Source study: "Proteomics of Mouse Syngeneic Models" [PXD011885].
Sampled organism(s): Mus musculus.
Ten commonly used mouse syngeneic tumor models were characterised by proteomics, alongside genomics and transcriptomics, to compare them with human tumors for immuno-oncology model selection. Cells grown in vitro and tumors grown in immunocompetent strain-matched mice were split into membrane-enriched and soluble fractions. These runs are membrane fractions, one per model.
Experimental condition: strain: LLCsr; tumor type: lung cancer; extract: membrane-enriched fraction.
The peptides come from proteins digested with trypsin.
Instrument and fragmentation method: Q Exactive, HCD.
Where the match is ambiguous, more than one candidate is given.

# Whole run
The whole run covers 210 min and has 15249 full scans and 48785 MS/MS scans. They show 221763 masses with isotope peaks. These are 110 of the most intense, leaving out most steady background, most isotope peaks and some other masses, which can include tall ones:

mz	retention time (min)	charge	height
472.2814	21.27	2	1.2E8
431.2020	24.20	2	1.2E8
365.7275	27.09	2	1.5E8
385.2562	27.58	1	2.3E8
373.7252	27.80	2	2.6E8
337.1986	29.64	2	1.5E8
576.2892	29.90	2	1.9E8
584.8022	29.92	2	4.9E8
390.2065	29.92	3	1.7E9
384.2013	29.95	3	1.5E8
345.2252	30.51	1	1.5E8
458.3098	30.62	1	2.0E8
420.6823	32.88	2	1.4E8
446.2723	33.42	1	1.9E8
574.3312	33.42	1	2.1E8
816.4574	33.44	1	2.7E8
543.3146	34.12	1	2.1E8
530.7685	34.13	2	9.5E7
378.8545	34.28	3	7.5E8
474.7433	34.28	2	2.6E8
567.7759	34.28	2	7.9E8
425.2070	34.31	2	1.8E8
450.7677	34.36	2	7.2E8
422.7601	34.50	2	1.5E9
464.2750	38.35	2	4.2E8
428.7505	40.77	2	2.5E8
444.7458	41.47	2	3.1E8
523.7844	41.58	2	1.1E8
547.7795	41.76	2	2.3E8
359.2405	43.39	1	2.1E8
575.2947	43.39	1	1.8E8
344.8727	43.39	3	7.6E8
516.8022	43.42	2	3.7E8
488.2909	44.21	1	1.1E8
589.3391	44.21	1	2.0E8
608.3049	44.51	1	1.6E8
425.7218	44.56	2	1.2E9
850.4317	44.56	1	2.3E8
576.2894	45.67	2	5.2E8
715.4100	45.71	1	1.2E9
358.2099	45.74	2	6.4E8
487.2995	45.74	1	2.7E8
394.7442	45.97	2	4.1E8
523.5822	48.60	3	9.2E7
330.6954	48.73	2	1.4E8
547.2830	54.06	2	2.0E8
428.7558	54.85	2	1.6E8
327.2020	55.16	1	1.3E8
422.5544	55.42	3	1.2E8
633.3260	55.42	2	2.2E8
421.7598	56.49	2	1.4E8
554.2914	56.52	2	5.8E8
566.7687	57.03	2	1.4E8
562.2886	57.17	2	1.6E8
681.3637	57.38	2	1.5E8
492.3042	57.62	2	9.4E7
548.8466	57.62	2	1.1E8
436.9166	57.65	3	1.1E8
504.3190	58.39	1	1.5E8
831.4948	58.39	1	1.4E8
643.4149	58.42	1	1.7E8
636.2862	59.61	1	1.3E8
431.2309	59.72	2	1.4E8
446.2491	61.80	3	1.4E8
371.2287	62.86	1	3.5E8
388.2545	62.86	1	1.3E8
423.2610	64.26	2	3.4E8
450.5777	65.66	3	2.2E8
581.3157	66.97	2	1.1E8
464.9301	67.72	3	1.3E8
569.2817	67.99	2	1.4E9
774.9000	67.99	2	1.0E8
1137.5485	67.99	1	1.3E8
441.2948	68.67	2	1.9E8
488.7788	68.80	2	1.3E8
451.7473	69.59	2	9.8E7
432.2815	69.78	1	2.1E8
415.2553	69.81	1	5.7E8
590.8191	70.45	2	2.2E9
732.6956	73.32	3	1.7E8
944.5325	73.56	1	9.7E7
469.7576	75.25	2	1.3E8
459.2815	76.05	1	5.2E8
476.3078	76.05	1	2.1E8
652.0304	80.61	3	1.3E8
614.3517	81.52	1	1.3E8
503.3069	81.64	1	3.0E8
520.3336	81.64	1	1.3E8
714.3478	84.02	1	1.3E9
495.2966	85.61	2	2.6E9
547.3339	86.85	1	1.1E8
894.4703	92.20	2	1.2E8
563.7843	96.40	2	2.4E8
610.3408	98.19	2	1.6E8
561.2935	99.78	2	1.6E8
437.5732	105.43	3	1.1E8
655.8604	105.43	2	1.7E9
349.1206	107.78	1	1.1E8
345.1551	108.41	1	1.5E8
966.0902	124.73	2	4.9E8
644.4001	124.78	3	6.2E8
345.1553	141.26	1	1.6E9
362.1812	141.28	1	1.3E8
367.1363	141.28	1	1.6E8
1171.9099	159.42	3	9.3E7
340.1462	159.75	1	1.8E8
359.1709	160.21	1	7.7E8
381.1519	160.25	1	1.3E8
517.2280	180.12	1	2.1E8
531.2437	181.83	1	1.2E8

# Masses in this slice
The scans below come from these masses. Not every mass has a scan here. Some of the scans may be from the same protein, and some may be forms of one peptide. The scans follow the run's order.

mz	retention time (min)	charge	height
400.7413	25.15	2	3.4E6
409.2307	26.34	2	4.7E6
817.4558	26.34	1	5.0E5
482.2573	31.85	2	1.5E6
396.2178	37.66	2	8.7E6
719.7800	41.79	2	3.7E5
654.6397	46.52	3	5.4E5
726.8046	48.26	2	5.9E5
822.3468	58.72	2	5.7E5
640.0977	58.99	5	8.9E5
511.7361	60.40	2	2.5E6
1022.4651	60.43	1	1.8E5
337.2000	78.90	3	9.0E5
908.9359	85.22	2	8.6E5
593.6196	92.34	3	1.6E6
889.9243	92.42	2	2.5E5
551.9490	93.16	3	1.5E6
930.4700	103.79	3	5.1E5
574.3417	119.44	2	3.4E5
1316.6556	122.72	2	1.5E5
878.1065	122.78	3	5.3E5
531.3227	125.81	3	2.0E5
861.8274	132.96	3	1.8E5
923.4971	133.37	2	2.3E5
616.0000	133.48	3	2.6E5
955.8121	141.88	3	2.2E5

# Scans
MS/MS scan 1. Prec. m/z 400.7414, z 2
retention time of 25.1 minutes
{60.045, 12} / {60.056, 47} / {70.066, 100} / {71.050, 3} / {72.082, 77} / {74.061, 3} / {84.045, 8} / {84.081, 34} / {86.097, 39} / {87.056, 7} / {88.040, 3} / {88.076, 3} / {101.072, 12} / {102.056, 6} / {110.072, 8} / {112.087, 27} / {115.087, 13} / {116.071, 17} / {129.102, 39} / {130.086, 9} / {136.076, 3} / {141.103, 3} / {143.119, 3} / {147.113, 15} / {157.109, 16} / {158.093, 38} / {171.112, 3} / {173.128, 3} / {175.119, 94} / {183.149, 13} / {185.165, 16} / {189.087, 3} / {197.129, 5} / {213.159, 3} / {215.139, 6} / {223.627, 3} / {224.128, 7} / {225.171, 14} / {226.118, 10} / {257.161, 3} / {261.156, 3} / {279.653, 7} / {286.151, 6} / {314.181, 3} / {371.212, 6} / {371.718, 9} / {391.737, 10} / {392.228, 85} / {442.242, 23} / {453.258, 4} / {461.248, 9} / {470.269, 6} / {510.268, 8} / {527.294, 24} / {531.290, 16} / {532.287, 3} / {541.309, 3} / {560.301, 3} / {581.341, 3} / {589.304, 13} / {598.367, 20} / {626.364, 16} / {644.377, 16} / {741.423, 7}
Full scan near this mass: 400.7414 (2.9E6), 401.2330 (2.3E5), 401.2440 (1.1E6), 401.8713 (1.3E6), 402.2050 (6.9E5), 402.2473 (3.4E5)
Labelled peaks: y(1) +R (175.119), y(5) (531.290), y(6) +L (644.377), b(4) (470.269), b(5) +G (527.294), b(6) +V (626.364), y(1)-H2O (157.109), y(1)-NH3 (158.093), y(2)-NH3 (257.161), y(3)-NH3 (314.181), b(5)-NH3 (510.268), a(6) (598.367), precursor-H2O²⁺ (391.737), precursor-NH3²⁺ (392.228), imm. V (72.082), imm. E-H2O (84.045), imm. L/I (86.097), imm. E (102.056), imm. R-NH3 (112.087)
Top candidate: RLEAGVR
Conf.: strong, 95%
From: Prostaglandin F2 receptor negative regulator (Ptgfrn, Q9WV91) (or a close relative)

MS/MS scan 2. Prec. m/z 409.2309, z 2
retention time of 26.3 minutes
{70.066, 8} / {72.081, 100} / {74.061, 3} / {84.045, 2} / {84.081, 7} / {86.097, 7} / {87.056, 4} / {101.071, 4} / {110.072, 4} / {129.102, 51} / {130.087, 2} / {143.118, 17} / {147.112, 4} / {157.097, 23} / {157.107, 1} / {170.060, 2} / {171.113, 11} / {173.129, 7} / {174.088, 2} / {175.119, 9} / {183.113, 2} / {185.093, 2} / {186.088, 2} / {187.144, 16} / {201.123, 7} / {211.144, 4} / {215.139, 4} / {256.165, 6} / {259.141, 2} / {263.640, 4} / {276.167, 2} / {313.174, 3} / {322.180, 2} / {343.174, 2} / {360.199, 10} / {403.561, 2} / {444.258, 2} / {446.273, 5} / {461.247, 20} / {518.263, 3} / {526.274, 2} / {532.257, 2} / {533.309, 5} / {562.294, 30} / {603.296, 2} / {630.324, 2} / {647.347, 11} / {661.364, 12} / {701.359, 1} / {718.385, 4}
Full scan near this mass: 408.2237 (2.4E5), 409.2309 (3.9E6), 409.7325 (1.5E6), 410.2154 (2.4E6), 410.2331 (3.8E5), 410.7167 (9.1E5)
Labelled peaks: y(1) +R (175.119), y(3) +GQ (360.199), y(4) +T (461.247), y(5) +T (562.294), y(6) +V (661.364), b(2) +GV (157.097), b(3) +V (256.165), y(1)-H2O (157.107), y(3)-NH3 (343.174), y(6)-H2O²⁺ (322.180), a(2) (129.102), internal VT-CO (173.129), internal VT-H2O (183.113), internal GQ (186.088), internal VT (201.123), imm. V (72.081), imm. T (74.061), imm. Q-NH3 (84.045), imm. Q (101.071)
Top candidate: GVVTTGQR
Conf.: strong, 85%
Other contenders: anything else - very weak, 15%
From: Prostaglandin F2 receptor negative regulator (Ptgfrn, Q9WV91)

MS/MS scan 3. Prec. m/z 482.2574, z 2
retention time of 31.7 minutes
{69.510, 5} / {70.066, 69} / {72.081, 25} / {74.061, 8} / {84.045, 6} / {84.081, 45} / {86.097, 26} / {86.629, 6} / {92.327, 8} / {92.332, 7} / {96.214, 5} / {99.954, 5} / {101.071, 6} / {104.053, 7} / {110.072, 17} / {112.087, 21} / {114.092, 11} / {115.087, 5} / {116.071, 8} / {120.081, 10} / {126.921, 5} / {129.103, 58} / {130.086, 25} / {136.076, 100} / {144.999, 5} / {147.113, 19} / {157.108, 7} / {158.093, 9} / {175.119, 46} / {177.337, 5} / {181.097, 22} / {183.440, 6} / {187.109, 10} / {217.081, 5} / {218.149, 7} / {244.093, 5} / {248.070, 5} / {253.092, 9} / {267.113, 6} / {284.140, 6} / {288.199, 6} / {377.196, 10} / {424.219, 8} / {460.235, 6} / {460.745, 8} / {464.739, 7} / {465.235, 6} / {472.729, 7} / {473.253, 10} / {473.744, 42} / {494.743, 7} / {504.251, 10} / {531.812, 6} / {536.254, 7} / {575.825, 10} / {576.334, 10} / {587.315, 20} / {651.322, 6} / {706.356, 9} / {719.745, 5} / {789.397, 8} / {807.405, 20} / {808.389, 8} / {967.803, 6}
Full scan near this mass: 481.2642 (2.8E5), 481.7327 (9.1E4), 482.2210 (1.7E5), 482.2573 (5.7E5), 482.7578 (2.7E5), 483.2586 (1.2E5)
Labelled peaks: y(1) +R (175.119), y(3) +MA (377.196), y(6) +ISE (706.356), y(7) +T (807.405), b(5) (587.315), b(7) +MA (789.397), y(1)-H2O (157.108), y(1)-NH3 (158.093), precursor-H2O²⁺ (473.253), precursor-NH3²⁺ (473.744), imm. T (74.061), imm. E-H2O (84.045), imm. L/I (86.097), imm. M (104.053), imm. R-NH3 (112.087)
Top candidate: RTISEMAR
Conf.: strong, 90%
From: Metalloreductase STEAP3 (Steap3, Q8CI59)

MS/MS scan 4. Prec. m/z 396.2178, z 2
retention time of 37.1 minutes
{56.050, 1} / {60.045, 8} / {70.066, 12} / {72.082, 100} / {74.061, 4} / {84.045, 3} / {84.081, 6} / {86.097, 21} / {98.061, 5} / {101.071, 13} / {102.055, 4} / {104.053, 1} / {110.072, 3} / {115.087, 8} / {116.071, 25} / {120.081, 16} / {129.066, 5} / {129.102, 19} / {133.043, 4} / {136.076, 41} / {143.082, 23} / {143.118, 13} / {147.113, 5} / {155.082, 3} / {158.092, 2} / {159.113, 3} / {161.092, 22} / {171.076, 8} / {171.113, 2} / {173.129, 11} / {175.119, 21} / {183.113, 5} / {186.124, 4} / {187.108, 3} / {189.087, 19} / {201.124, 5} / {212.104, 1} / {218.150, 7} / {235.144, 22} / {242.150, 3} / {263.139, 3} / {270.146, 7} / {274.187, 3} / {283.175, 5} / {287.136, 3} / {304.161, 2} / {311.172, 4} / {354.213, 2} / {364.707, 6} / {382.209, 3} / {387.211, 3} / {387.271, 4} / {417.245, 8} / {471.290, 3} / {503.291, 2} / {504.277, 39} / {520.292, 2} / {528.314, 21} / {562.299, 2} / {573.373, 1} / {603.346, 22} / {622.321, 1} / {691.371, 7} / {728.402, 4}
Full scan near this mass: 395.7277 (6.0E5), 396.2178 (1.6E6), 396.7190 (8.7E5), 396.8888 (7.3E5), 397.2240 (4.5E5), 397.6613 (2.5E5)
Labelled peaks: y(1) +R (175.119), y(2) +E (304.161), y(3) +L (417.245), y(4) +S (504.277), y(5) +V (603.346), b(2) +ST (189.087), y(1)-NH3 (158.092), y(2)-NH3 (287.136), b(2)-H2O (171.076), b(3)-H2O (270.146), a(1) (60.045), a(2) (161.092), precursor-H2O²⁺ (387.211), internal VS-CO (159.113), internal TV-CO (173.129), internal TV-H2O (183.113), internal VS (187.108), internal TV (201.124), imm. V (72.082), imm. T (74.061), imm. E-H2O (84.045), imm. L/I (86.097), imm. E (102.055)
Top candidate: STVSLER
Conf.: very strong, 98%
From: Prostaglandin F2 receptor negative regulator (Ptgfrn, Q9WV91)

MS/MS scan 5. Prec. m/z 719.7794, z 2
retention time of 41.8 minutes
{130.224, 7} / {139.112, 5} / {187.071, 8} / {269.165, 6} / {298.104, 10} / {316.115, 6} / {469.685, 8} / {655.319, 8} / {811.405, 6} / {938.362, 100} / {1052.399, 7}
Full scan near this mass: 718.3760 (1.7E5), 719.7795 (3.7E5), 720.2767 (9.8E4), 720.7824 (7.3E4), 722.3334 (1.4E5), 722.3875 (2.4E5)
Labelled peaks: y(8) (938.362), y(8)²⁺ (469.685), y(9) +N (1052.399), b(3) +EAD (316.115), b(3)-H2O (298.104), internal AD (187.071)
Top candidate: EADANPSC(cam)AGMC(cam)R
Conf.: strong, 90%
From: Nuclear pore complex protein Nup85 (Nup85, Q8R480)

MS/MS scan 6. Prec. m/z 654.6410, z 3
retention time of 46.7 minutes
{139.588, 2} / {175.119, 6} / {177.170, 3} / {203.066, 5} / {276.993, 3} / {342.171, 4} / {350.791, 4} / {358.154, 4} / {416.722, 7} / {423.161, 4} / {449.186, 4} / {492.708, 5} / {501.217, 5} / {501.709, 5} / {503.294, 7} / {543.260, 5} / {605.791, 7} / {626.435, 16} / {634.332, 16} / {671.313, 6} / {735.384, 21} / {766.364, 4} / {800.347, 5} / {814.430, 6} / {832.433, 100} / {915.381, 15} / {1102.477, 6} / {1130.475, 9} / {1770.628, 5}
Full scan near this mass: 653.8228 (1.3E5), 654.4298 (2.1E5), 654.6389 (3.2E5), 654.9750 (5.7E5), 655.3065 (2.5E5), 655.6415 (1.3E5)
Labelled peaks: y(1) +R (175.119), y(4) +LQS (503.294), y(5) +M (634.332), y(6) +T (735.384), y(7) +P (832.433), y(7)²⁺ (416.722), b(4) (543.260), b(5) +Q (671.313), b(6) +E (800.347), b(7) +D (915.381), b(8)²⁺ +S (501.709), b(9) +Q (1130.475), y(7)-H2O (814.430), b(7)-H2O²⁺ (449.186), b(8)-H2O²⁺ (492.708), a(9) (1102.477), internal DS (203.066)
Top candidate: QREEQEDSQPTMLQSR
Conf.: very strong, 99%
From: Serine/threonine-protein kinase VRK2 (Vrk2, Q8BN21)

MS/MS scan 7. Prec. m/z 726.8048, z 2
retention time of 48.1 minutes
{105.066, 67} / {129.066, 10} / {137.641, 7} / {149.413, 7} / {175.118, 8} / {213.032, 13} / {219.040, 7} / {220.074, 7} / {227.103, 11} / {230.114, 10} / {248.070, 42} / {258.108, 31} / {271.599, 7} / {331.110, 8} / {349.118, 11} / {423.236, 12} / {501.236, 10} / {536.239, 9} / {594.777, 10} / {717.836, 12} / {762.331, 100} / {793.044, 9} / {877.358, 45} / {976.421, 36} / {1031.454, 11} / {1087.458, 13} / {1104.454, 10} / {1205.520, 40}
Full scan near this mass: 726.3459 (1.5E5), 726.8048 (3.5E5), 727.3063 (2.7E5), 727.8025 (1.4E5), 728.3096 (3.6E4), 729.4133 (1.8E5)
Labelled peaks: y(4) (536.239), y(6) +PE (762.331), y(7) +D (877.358), y(8) +V (976.421), y(10) +TQ (1205.520), b(2) +SC(cam) (248.070), b(3) +T (349.118), y(9)-NH3 (1087.458), b(3)-H2O (331.110), a(2) (220.074), internal PE (227.103), internal TQ (230.114)
Top candidate: SC(cam)TQVDPEMEEK
Conf.: very strong, 99%
From: Fibronectin type-III domain-containing protein 3A (Fndc3a, Q8BX90)

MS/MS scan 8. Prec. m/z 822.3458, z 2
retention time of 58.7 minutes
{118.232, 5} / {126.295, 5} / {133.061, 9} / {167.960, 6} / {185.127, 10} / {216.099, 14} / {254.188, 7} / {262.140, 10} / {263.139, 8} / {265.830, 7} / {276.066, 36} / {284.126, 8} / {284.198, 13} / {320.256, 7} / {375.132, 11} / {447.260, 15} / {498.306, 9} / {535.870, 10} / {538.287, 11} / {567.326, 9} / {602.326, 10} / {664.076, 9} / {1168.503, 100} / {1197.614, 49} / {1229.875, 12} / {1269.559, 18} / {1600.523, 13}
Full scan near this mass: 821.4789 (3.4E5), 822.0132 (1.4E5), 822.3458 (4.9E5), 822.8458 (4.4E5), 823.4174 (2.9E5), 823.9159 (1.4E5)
Labelled peaks: y(10) (1168.503), y(11) +T (1269.559), b(2) +DC(cam) (276.066), b(3) +V (375.132)
Top candidate: DC(cam)VTPNEYTAAC(cam)SR
Conf.: weak, 60%
Other contenders: anything else - weak, 40%
From: Vacuolar protein sorting-associated protein 28 homolog (Vps28, Q9D1C8), if the peptide is right

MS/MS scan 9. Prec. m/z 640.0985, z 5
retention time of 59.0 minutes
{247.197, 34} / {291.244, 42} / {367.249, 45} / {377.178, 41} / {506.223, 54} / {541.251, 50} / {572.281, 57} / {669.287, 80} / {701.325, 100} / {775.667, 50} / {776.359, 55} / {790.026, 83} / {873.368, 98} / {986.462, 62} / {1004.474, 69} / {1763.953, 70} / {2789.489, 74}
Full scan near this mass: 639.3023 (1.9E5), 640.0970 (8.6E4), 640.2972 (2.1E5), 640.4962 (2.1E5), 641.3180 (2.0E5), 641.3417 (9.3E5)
Labelled peaks: y(3) +SDR (377.178), y(4) +E (506.223), y(5) +Y (669.287), y(8) +LGF (986.462), b(6) (572.281), b(7) +E (701.325)
Top candidate: TGRGEAEQPGGGGHGPAPQHTETLGFYESDR selected as M+1
Conf.: weak, 60%
Other contenders: anything else - weak, 40%
From: Transmembrane anterior posterior transformation protein 1 (Tapt1, Q4VBD2), if the peptide is right

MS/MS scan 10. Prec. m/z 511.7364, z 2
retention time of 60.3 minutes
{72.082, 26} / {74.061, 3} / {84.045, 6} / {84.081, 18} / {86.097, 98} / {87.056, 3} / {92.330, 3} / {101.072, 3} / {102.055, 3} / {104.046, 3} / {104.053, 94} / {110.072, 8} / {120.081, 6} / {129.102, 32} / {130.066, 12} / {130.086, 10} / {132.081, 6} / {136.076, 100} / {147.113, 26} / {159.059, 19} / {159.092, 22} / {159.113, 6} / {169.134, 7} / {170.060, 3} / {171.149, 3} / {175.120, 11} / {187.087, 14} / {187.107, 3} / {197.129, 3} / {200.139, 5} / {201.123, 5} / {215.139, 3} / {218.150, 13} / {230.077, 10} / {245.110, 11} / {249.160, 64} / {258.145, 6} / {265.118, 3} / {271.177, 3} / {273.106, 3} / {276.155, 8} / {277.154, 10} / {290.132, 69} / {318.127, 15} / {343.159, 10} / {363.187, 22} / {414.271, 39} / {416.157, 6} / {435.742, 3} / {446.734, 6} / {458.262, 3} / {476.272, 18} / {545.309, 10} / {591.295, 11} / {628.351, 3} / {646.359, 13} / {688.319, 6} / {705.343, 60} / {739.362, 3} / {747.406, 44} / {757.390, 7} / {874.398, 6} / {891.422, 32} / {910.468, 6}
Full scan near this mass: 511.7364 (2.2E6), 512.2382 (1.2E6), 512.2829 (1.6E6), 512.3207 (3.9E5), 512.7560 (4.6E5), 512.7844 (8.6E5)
Labelled peaks: y(1) +K (147.113), y(2) +E (276.155), y(3) +S (363.187), y(4) +L (476.272), y(5) +D (591.295), y(6) +N (705.343), y(7) +W (891.422), b(2) +MW (318.127), y(1)-H2O (129.102), y(1)-NH3 (130.086), y(2)-H2O (258.145), y(4)-H2O (458.262), y(6)-NH3 (688.319), y(7)-NH3 (874.398), a(2) (290.132), internal LS (201.123), internal ND (230.077), internal NDL (343.159), internal WND (416.157), imm. E-H2O (84.045), imm. K-NH3 (84.081), imm. L/I (86.097), imm. N (87.056), imm. E (102.055), imm. M (104.053), imm. W (159.092)
Top candidate: MWNDLSEK
Conf.: very strong, 99%
From: a variant or close relative of Nucleolar transcription factor 1 (Ubtf, P25976)

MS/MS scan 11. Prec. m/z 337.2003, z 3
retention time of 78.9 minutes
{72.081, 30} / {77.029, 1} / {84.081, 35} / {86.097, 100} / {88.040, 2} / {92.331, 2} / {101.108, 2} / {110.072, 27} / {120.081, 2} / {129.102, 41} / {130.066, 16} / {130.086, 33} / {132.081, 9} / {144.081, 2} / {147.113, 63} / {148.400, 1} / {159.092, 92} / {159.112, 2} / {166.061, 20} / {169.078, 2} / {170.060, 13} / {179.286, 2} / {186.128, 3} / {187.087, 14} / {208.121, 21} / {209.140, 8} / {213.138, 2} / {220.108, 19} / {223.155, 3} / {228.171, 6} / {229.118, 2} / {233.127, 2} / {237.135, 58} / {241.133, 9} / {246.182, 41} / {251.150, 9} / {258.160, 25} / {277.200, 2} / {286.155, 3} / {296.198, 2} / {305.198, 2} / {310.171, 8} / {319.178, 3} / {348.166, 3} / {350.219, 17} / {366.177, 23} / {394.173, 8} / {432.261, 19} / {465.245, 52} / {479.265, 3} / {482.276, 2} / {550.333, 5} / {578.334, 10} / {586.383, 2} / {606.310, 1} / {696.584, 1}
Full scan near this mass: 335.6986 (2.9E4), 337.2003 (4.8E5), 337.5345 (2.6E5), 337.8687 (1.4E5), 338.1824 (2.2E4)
Labelled peaks: y(1) +K (147.113), y(2) +V (246.182), y(3) +W (432.261), b(2) +VH (237.135), b(3) +L (350.219), b(4) +D (465.245), b(4)²⁺ (233.127), b(5) +L (578.334), y(1)-H2O (129.102), y(1)-NH3 (130.086), y(2)-H2O (228.171), y(3)-NH3²⁺ (208.121), a(2) (209.140), a(5) (550.333), internal HL-CO (223.155), internal LD (229.118), internal HL (251.150), internal WV-CO (258.160), internal WV (286.155), internal HLD (366.177), imm. V (72.081), imm. K-NH3 (84.081), imm. L/I (86.097), imm. D (88.040), imm. K (101.108), imm. H (110.072), imm. W (159.092)
Top candidate: VHLDLWVK
Conf.: very strong, 99%
From: Nucleolar transcription factor 1 (Ubtf, P25976)

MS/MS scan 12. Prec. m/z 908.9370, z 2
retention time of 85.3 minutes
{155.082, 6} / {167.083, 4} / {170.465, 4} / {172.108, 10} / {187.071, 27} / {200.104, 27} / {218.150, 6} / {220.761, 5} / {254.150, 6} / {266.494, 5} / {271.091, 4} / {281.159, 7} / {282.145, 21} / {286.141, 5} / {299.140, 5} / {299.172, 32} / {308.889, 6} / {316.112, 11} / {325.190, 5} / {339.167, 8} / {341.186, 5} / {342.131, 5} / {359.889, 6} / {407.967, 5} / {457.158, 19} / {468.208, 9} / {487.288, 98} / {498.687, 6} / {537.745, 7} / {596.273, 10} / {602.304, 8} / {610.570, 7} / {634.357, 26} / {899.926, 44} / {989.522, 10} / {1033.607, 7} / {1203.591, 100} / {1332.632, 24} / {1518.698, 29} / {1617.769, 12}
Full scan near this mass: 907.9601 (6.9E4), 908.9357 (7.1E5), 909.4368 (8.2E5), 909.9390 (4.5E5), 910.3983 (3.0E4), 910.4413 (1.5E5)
Labelled peaks: y(2) +AK (218.150), y(5) +PTA (487.288), y(6) +F (634.357), y(11) (1203.591), y(11)²⁺ (602.304), y(12) +E (1332.632), y(14) +GE (1518.698), y(15) +V (1617.769), b(2) +QA (200.104), b(3) +V (299.172), b(3)-H2O (281.159), b(3)-NH3 (282.145), b(4)-NH3 (339.167), b(5)-NH3 (468.208), b(6)-H2O (596.273), a(2) (172.108), precursor-H2O²⁺ (899.926), internal GE (187.071), internal VGE (286.141), internal GEE (316.112), internal EPD (342.131), internal PDED (457.158)
Top candidate: QAVGEEPDEDLFPTAAK
Conf.: strong, 90%
From: Suppressor of SWI4 1 homolog (Ppan, Q91YU8)

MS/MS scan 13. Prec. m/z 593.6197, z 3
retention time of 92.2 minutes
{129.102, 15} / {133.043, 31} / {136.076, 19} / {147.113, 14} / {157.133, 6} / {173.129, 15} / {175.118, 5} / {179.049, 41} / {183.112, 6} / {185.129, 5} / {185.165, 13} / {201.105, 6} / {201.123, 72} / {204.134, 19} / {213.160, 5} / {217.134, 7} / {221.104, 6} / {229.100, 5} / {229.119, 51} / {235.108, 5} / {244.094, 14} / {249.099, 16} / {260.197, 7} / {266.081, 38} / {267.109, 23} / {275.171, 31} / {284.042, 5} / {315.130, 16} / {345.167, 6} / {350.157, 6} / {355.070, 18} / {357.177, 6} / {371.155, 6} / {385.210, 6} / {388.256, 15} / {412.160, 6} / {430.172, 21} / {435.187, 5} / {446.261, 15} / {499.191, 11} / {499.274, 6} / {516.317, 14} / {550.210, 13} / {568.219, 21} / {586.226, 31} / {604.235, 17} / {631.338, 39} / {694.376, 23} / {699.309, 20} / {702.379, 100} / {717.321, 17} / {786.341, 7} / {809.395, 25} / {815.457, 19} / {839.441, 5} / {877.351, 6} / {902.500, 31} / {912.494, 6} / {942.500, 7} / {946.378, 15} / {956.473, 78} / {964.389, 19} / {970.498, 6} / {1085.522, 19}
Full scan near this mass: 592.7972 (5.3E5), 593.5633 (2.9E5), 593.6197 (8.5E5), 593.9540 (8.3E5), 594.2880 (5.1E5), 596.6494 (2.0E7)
Labelled peaks: y(1) +K (147.113), y(2) +G (204.134), y(3) +A (275.171), y(4) +L (388.256), y(5) +Q (516.317), y(6) +D (631.338), y(7) +A (702.379), y(8) +L (815.457), y(9) +S (902.500), b(2) +EH (267.109), b(3) +Y (430.172), b(5) +SS (604.235), b(6) +L (717.321), b(7) +C(cam) (877.351), b(8) +S (964.389), y(1)-H2O (129.102), b(2)-H2O (249.099), b(3)-H2O (412.160), b(4)-H2O (499.191), b(5)-H2O (586.226), b(6)-H2O (699.309), b(6)-H2O²⁺ (350.157), b(8)-H2O (946.378), internal LA-CO (157.133), internal SL-CO (173.129), internal SL-H2O (183.112), internal LA (185.129), internal SL (201.123), internal DQ (244.094), internal ADQ (315.130), internal DQL (357.177), imm. C(cam) (133.043), imm. Y (136.076)
Top candidate: EHYSSLC(cam)SLADQLAGK
Conf.: very strong, 99%
From: Metalloreductase STEAP3 (Steap3, Q8CI59)

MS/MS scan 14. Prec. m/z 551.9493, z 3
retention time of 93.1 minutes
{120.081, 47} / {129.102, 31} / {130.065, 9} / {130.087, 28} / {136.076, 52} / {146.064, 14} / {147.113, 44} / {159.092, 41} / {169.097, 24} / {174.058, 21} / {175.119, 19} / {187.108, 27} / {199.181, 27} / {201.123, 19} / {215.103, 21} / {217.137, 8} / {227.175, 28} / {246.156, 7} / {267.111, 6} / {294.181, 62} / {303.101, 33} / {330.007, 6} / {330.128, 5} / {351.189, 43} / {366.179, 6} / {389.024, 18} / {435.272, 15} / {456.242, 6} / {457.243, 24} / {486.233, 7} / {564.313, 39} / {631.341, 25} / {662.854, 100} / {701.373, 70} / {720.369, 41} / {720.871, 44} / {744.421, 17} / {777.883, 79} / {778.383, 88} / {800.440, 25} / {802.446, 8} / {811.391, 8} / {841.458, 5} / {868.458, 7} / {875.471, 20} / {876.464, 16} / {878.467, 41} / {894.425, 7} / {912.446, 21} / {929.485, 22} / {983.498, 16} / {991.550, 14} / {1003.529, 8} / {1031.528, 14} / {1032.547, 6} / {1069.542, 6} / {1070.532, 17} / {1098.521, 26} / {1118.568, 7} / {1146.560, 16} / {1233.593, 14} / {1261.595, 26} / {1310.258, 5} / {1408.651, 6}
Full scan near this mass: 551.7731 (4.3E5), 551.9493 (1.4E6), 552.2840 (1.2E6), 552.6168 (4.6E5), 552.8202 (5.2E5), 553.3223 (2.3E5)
Labelled peaks: y(1) +K (147.113), y(2) +F (294.181), y(3) +Y (457.243), y(8) (1069.542), y(10)²⁺ +VR (662.854), y(11)²⁺ +D (720.369), y(12)²⁺ +D (777.883), b(2) +VD (215.103), b(3) +D (330.128), b(7) (811.391), y(1)-H2O (129.102), y(1)-NH3 (130.087), a(2) (187.108), internal DDVR (486.233), imm. F (120.081), imm. Y (136.076), imm. W (159.092), y(11)²⁺+i (720.871), y(12)²⁺+i (778.383)
Top candidate: VDDVRPEVTWYFK
Conf.: very strong, 98%
From: Prostaglandin F2 receptor negative regulator (Ptgfrn, Q9WV91)

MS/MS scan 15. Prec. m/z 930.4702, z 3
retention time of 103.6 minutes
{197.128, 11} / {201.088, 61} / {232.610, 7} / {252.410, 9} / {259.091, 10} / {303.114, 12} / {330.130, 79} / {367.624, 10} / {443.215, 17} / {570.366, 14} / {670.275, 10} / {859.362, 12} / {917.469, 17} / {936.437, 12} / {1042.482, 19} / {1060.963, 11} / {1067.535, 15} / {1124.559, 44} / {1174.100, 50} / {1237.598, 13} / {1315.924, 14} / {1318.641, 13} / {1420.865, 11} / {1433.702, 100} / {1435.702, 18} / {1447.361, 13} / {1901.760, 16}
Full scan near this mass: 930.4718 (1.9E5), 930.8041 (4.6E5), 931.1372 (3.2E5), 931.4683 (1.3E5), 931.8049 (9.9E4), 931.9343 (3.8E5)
Labelled peaks: y(6) (570.366), y(11) (1237.598), y(13) +PV (1433.702), y(20)²⁺ (1067.535), y(21)²⁺ +N (1124.559), y(22)²⁺ +V (1174.100), b(2) +AE (201.088), b(3) +E (330.130), b(4) +I (443.215), y(12)-H2O (1318.641), b(14)-H2O (1435.702), internal PV (197.128), internal EE (259.091), internal NGM (303.114)
Top candidate: AEEIVNGMIEAAKPVYTQDC(cam)PLAAAK
Conf.: strong, 90%
From: Alanine--tRNA ligase, cytoplasmic (Aars1, Q8BGQ7)

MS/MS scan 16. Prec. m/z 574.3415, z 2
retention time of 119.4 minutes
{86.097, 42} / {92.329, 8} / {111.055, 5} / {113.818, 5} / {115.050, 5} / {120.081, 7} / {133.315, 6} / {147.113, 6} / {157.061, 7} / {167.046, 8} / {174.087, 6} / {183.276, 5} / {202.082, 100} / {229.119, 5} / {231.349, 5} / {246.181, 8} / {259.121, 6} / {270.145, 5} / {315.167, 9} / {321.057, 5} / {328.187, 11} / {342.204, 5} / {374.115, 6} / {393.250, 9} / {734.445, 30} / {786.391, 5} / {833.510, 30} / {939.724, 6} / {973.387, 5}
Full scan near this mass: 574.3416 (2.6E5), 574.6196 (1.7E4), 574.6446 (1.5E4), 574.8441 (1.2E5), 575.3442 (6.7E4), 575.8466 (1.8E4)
Labelled peaks: y(1) +K (147.113), y(2) +V (246.181), y(3) +F (393.250), y(6) +DLL (734.445), y(7) +V (833.510), b(2) +SN (202.082), b(3) +I (315.167), a(2) (174.087), internal DL (229.119), internal IVD (328.187), internal DLL (342.204), imm. L/I (86.097), imm. F (120.081)
Top candidate: SNIVDLLFVK
Conf.: very strong, 99%
From: Metal transporter CNNM2 (Cnnm2, Q3TWN3)

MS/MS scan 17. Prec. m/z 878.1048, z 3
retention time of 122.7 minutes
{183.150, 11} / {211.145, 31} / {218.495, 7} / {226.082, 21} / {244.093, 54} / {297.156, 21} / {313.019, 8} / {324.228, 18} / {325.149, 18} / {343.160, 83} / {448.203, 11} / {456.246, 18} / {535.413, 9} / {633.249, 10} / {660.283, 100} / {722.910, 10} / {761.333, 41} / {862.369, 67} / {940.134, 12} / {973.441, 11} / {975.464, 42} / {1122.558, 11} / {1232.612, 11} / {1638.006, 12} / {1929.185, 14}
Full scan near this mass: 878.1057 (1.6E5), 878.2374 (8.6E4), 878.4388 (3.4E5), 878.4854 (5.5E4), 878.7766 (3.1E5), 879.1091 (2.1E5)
Labelled peaks: y(4) (448.203), y(6) +PD (660.283), y(7) +T (761.333), y(8) +T (862.369), y(9) +L (975.464), b(2) +EN (244.093), b(3) +V (343.160), b(4) +I (456.246), b(2)-H2O (226.082), b(3)-H2O (325.149), internal IP-CO (183.150), internal IP (211.145), internal IPL (324.228)
Top candidate: ENVIPLLVTSNSDQFLTTPDGDEK
Conf.: strong, 90%
From: Transmembrane anterior posterior transformation protein 1 (Tapt1, Q4VBD2)

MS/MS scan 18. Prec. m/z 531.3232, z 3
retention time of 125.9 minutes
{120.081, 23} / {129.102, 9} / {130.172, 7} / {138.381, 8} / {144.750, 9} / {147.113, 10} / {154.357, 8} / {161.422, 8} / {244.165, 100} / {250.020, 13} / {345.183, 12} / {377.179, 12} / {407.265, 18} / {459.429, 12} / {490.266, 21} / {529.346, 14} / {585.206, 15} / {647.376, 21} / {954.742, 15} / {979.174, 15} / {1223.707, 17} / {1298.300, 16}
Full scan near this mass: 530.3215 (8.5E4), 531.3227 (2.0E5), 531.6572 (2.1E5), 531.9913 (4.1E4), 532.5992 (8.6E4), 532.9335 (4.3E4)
Labelled peaks: none
Top candidate: not identified

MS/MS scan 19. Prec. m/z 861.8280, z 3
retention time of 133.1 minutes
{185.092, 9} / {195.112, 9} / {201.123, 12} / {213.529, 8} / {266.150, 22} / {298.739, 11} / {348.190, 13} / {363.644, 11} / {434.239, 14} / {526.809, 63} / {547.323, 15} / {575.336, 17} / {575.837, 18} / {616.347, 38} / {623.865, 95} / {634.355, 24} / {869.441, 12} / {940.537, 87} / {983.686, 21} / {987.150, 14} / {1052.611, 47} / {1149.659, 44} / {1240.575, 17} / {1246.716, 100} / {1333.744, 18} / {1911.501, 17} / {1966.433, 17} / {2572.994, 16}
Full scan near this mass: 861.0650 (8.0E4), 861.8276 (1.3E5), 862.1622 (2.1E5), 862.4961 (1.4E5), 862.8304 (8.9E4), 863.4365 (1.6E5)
Labelled peaks: y(10) (1052.611), y(10)²⁺ (526.809), y(11) +P (1149.659), y(11)²⁺ (575.336), y(12) +P (1246.716), y(12)²⁺ (623.865), y(13) +S (1333.744), y(19)²⁺ (940.537), b(2) +TV (201.123), b(3) +F (348.190), internal SP (185.092), internal PP (195.112), internal PPA (266.150), internal PPAPA (434.239), internal PPAPAL (547.323), y(11)²⁺+i (575.837)
Top candidate: TVFVSGLPPAPALSPPPPSLDLAALR
Conf.: strong, 90%
From: Large ribosomal subunit protein mL65 (Mrps30, Q9D0G0)

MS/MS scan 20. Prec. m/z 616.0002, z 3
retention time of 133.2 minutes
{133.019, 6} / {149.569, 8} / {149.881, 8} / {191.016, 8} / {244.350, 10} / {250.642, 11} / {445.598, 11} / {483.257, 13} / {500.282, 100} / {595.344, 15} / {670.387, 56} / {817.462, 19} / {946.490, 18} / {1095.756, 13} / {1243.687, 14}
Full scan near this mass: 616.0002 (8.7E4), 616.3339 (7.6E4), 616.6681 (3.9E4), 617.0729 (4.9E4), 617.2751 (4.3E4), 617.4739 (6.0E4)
Labelled peaks: y(4) (500.282), y(4)²⁺ (250.642), y(6) +GI (670.387), y(7) +F (817.462), y(8) +E (946.490), y(4)-NH3 (483.257)
Top candidate: MALELLTQEFGIPVER
Conf.: strong, 90%
From: Alanine--tRNA ligase, cytoplasmic (Aars1, Q8BGQ7)

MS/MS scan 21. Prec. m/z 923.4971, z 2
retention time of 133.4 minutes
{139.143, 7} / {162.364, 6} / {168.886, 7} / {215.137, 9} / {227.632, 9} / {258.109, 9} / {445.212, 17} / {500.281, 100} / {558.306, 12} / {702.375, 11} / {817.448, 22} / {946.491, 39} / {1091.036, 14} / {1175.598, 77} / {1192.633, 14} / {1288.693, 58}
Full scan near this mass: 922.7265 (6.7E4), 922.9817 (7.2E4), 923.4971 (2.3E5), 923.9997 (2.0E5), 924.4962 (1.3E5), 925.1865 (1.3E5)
The same neutral mass as scan 20, at another charge and at about the same time. Recurring here: that scan's y(4), y(7) and y(8).
Labelled peaks: y(4) (500.281), y(7) +FGI (817.448), y(8) +E (946.491), y(10) +TQ (1175.598), y(11) +L (1288.693), b(4) (445.212), b(5) +L (558.306), internal LT (215.137), internal QE (258.109)
Top candidate: MALELLTQEFGIPVER
Conf.: strong, 90%
From: Alanine--tRNA ligase, cytoplasmic (Aars1, Q8BGQ7)

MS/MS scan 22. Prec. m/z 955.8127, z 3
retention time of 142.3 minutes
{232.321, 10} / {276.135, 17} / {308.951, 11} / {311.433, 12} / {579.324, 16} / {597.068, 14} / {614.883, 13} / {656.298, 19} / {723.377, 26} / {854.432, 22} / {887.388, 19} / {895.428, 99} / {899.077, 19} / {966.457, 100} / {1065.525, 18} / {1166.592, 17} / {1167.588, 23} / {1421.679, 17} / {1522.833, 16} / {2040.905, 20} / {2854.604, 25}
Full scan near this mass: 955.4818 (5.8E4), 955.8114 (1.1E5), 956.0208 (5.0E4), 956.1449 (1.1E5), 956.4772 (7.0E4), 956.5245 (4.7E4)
Labelled peaks: none
Top candidate: no reliable match

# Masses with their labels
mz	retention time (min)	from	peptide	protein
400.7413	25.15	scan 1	RLEAGVR	Ptgfrn (or a close relative)
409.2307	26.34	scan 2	GVVTTGQR	Ptgfrn
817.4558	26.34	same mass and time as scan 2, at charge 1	GVVTTGQR	Ptgfrn
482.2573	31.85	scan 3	RTISEMAR	Steap3
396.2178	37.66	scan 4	STVSLER	Ptgfrn
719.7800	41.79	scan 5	EADANPSC(cam)AGMC(cam)R	Nup85
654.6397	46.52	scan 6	QREEQEDSQPTMLQSR	Vrk2
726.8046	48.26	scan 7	SC(cam)TQVDPEMEEK	Fndc3a
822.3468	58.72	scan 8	DC(cam)VTPNEYTAAC(cam)SR (uncertain)	Vps28, if the peptide is right
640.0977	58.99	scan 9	TGRGEAEQPGGGGHGPAPQHTETLGFYESDR selected as M+1 (uncertain)	Tapt1, if the peptide is right
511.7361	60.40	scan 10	MWNDLSEK	a variant or close relative of Ubtf
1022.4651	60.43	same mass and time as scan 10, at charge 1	MWNDLSEK	a variant or close relative of Ubtf
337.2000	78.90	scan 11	VHLDLWVK	Ubtf
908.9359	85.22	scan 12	QAVGEEPDEDLFPTAAK	Ppan
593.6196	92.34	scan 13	EHYSSLC(cam)SLADQLAGK	Steap3
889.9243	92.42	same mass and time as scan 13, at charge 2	EHYSSLC(cam)SLADQLAGK	Steap3
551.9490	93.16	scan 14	VDDVRPEVTWYFK	Ptgfrn
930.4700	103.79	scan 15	AEEIVNGMIEAAKPVYTQDC(cam)PLAAAK	Aars1
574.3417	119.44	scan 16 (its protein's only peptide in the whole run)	SNIVDLLFVK	Cnnm2 (rests on one peptide)
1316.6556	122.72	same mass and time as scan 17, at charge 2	ENVIPLLVTSNSDQFLTTPDGDEK	Tapt1
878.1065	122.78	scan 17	ENVIPLLVTSNSDQFLTTPDGDEK	Tapt1
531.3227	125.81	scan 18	unassigned	-
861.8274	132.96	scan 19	TVFVSGLPPAPALSPPPPSLDLAALR	Mrps30
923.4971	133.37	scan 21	MALELLTQEFGIPVER	Aars1
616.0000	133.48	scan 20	MALELLTQEFGIPVER	Aars1
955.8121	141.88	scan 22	unassigned	-

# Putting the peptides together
- Scans 1, 2, 4 and 14: 4 peptides of Prostaglandin F2 receptor negative regulator (Ptgfrn, Q9WV91). These scans cover residues 306-318, 436-442, 753-760 and 764-770 of its 879 residues. 1 of the peptides could also come from a close relative.
- Scans 3 and 13: 2 peptides of Metalloreductase STEAP3 (Steap3, Q8CI59). These scans cover residues 94-109 and 176-183 of its 488 residues.
- Scans 10 and 11: 2 peptides of Nucleolar transcription factor 1 (Ubtf, P25976) or of its close relatives.
- Scans 15, 20 and 21: 2 peptides of Alanine--tRNA ligase, cytoplasmic (Aars1, Q8BGQ7). These scans cover residues 117-132 and 652-677 of its 968 residues.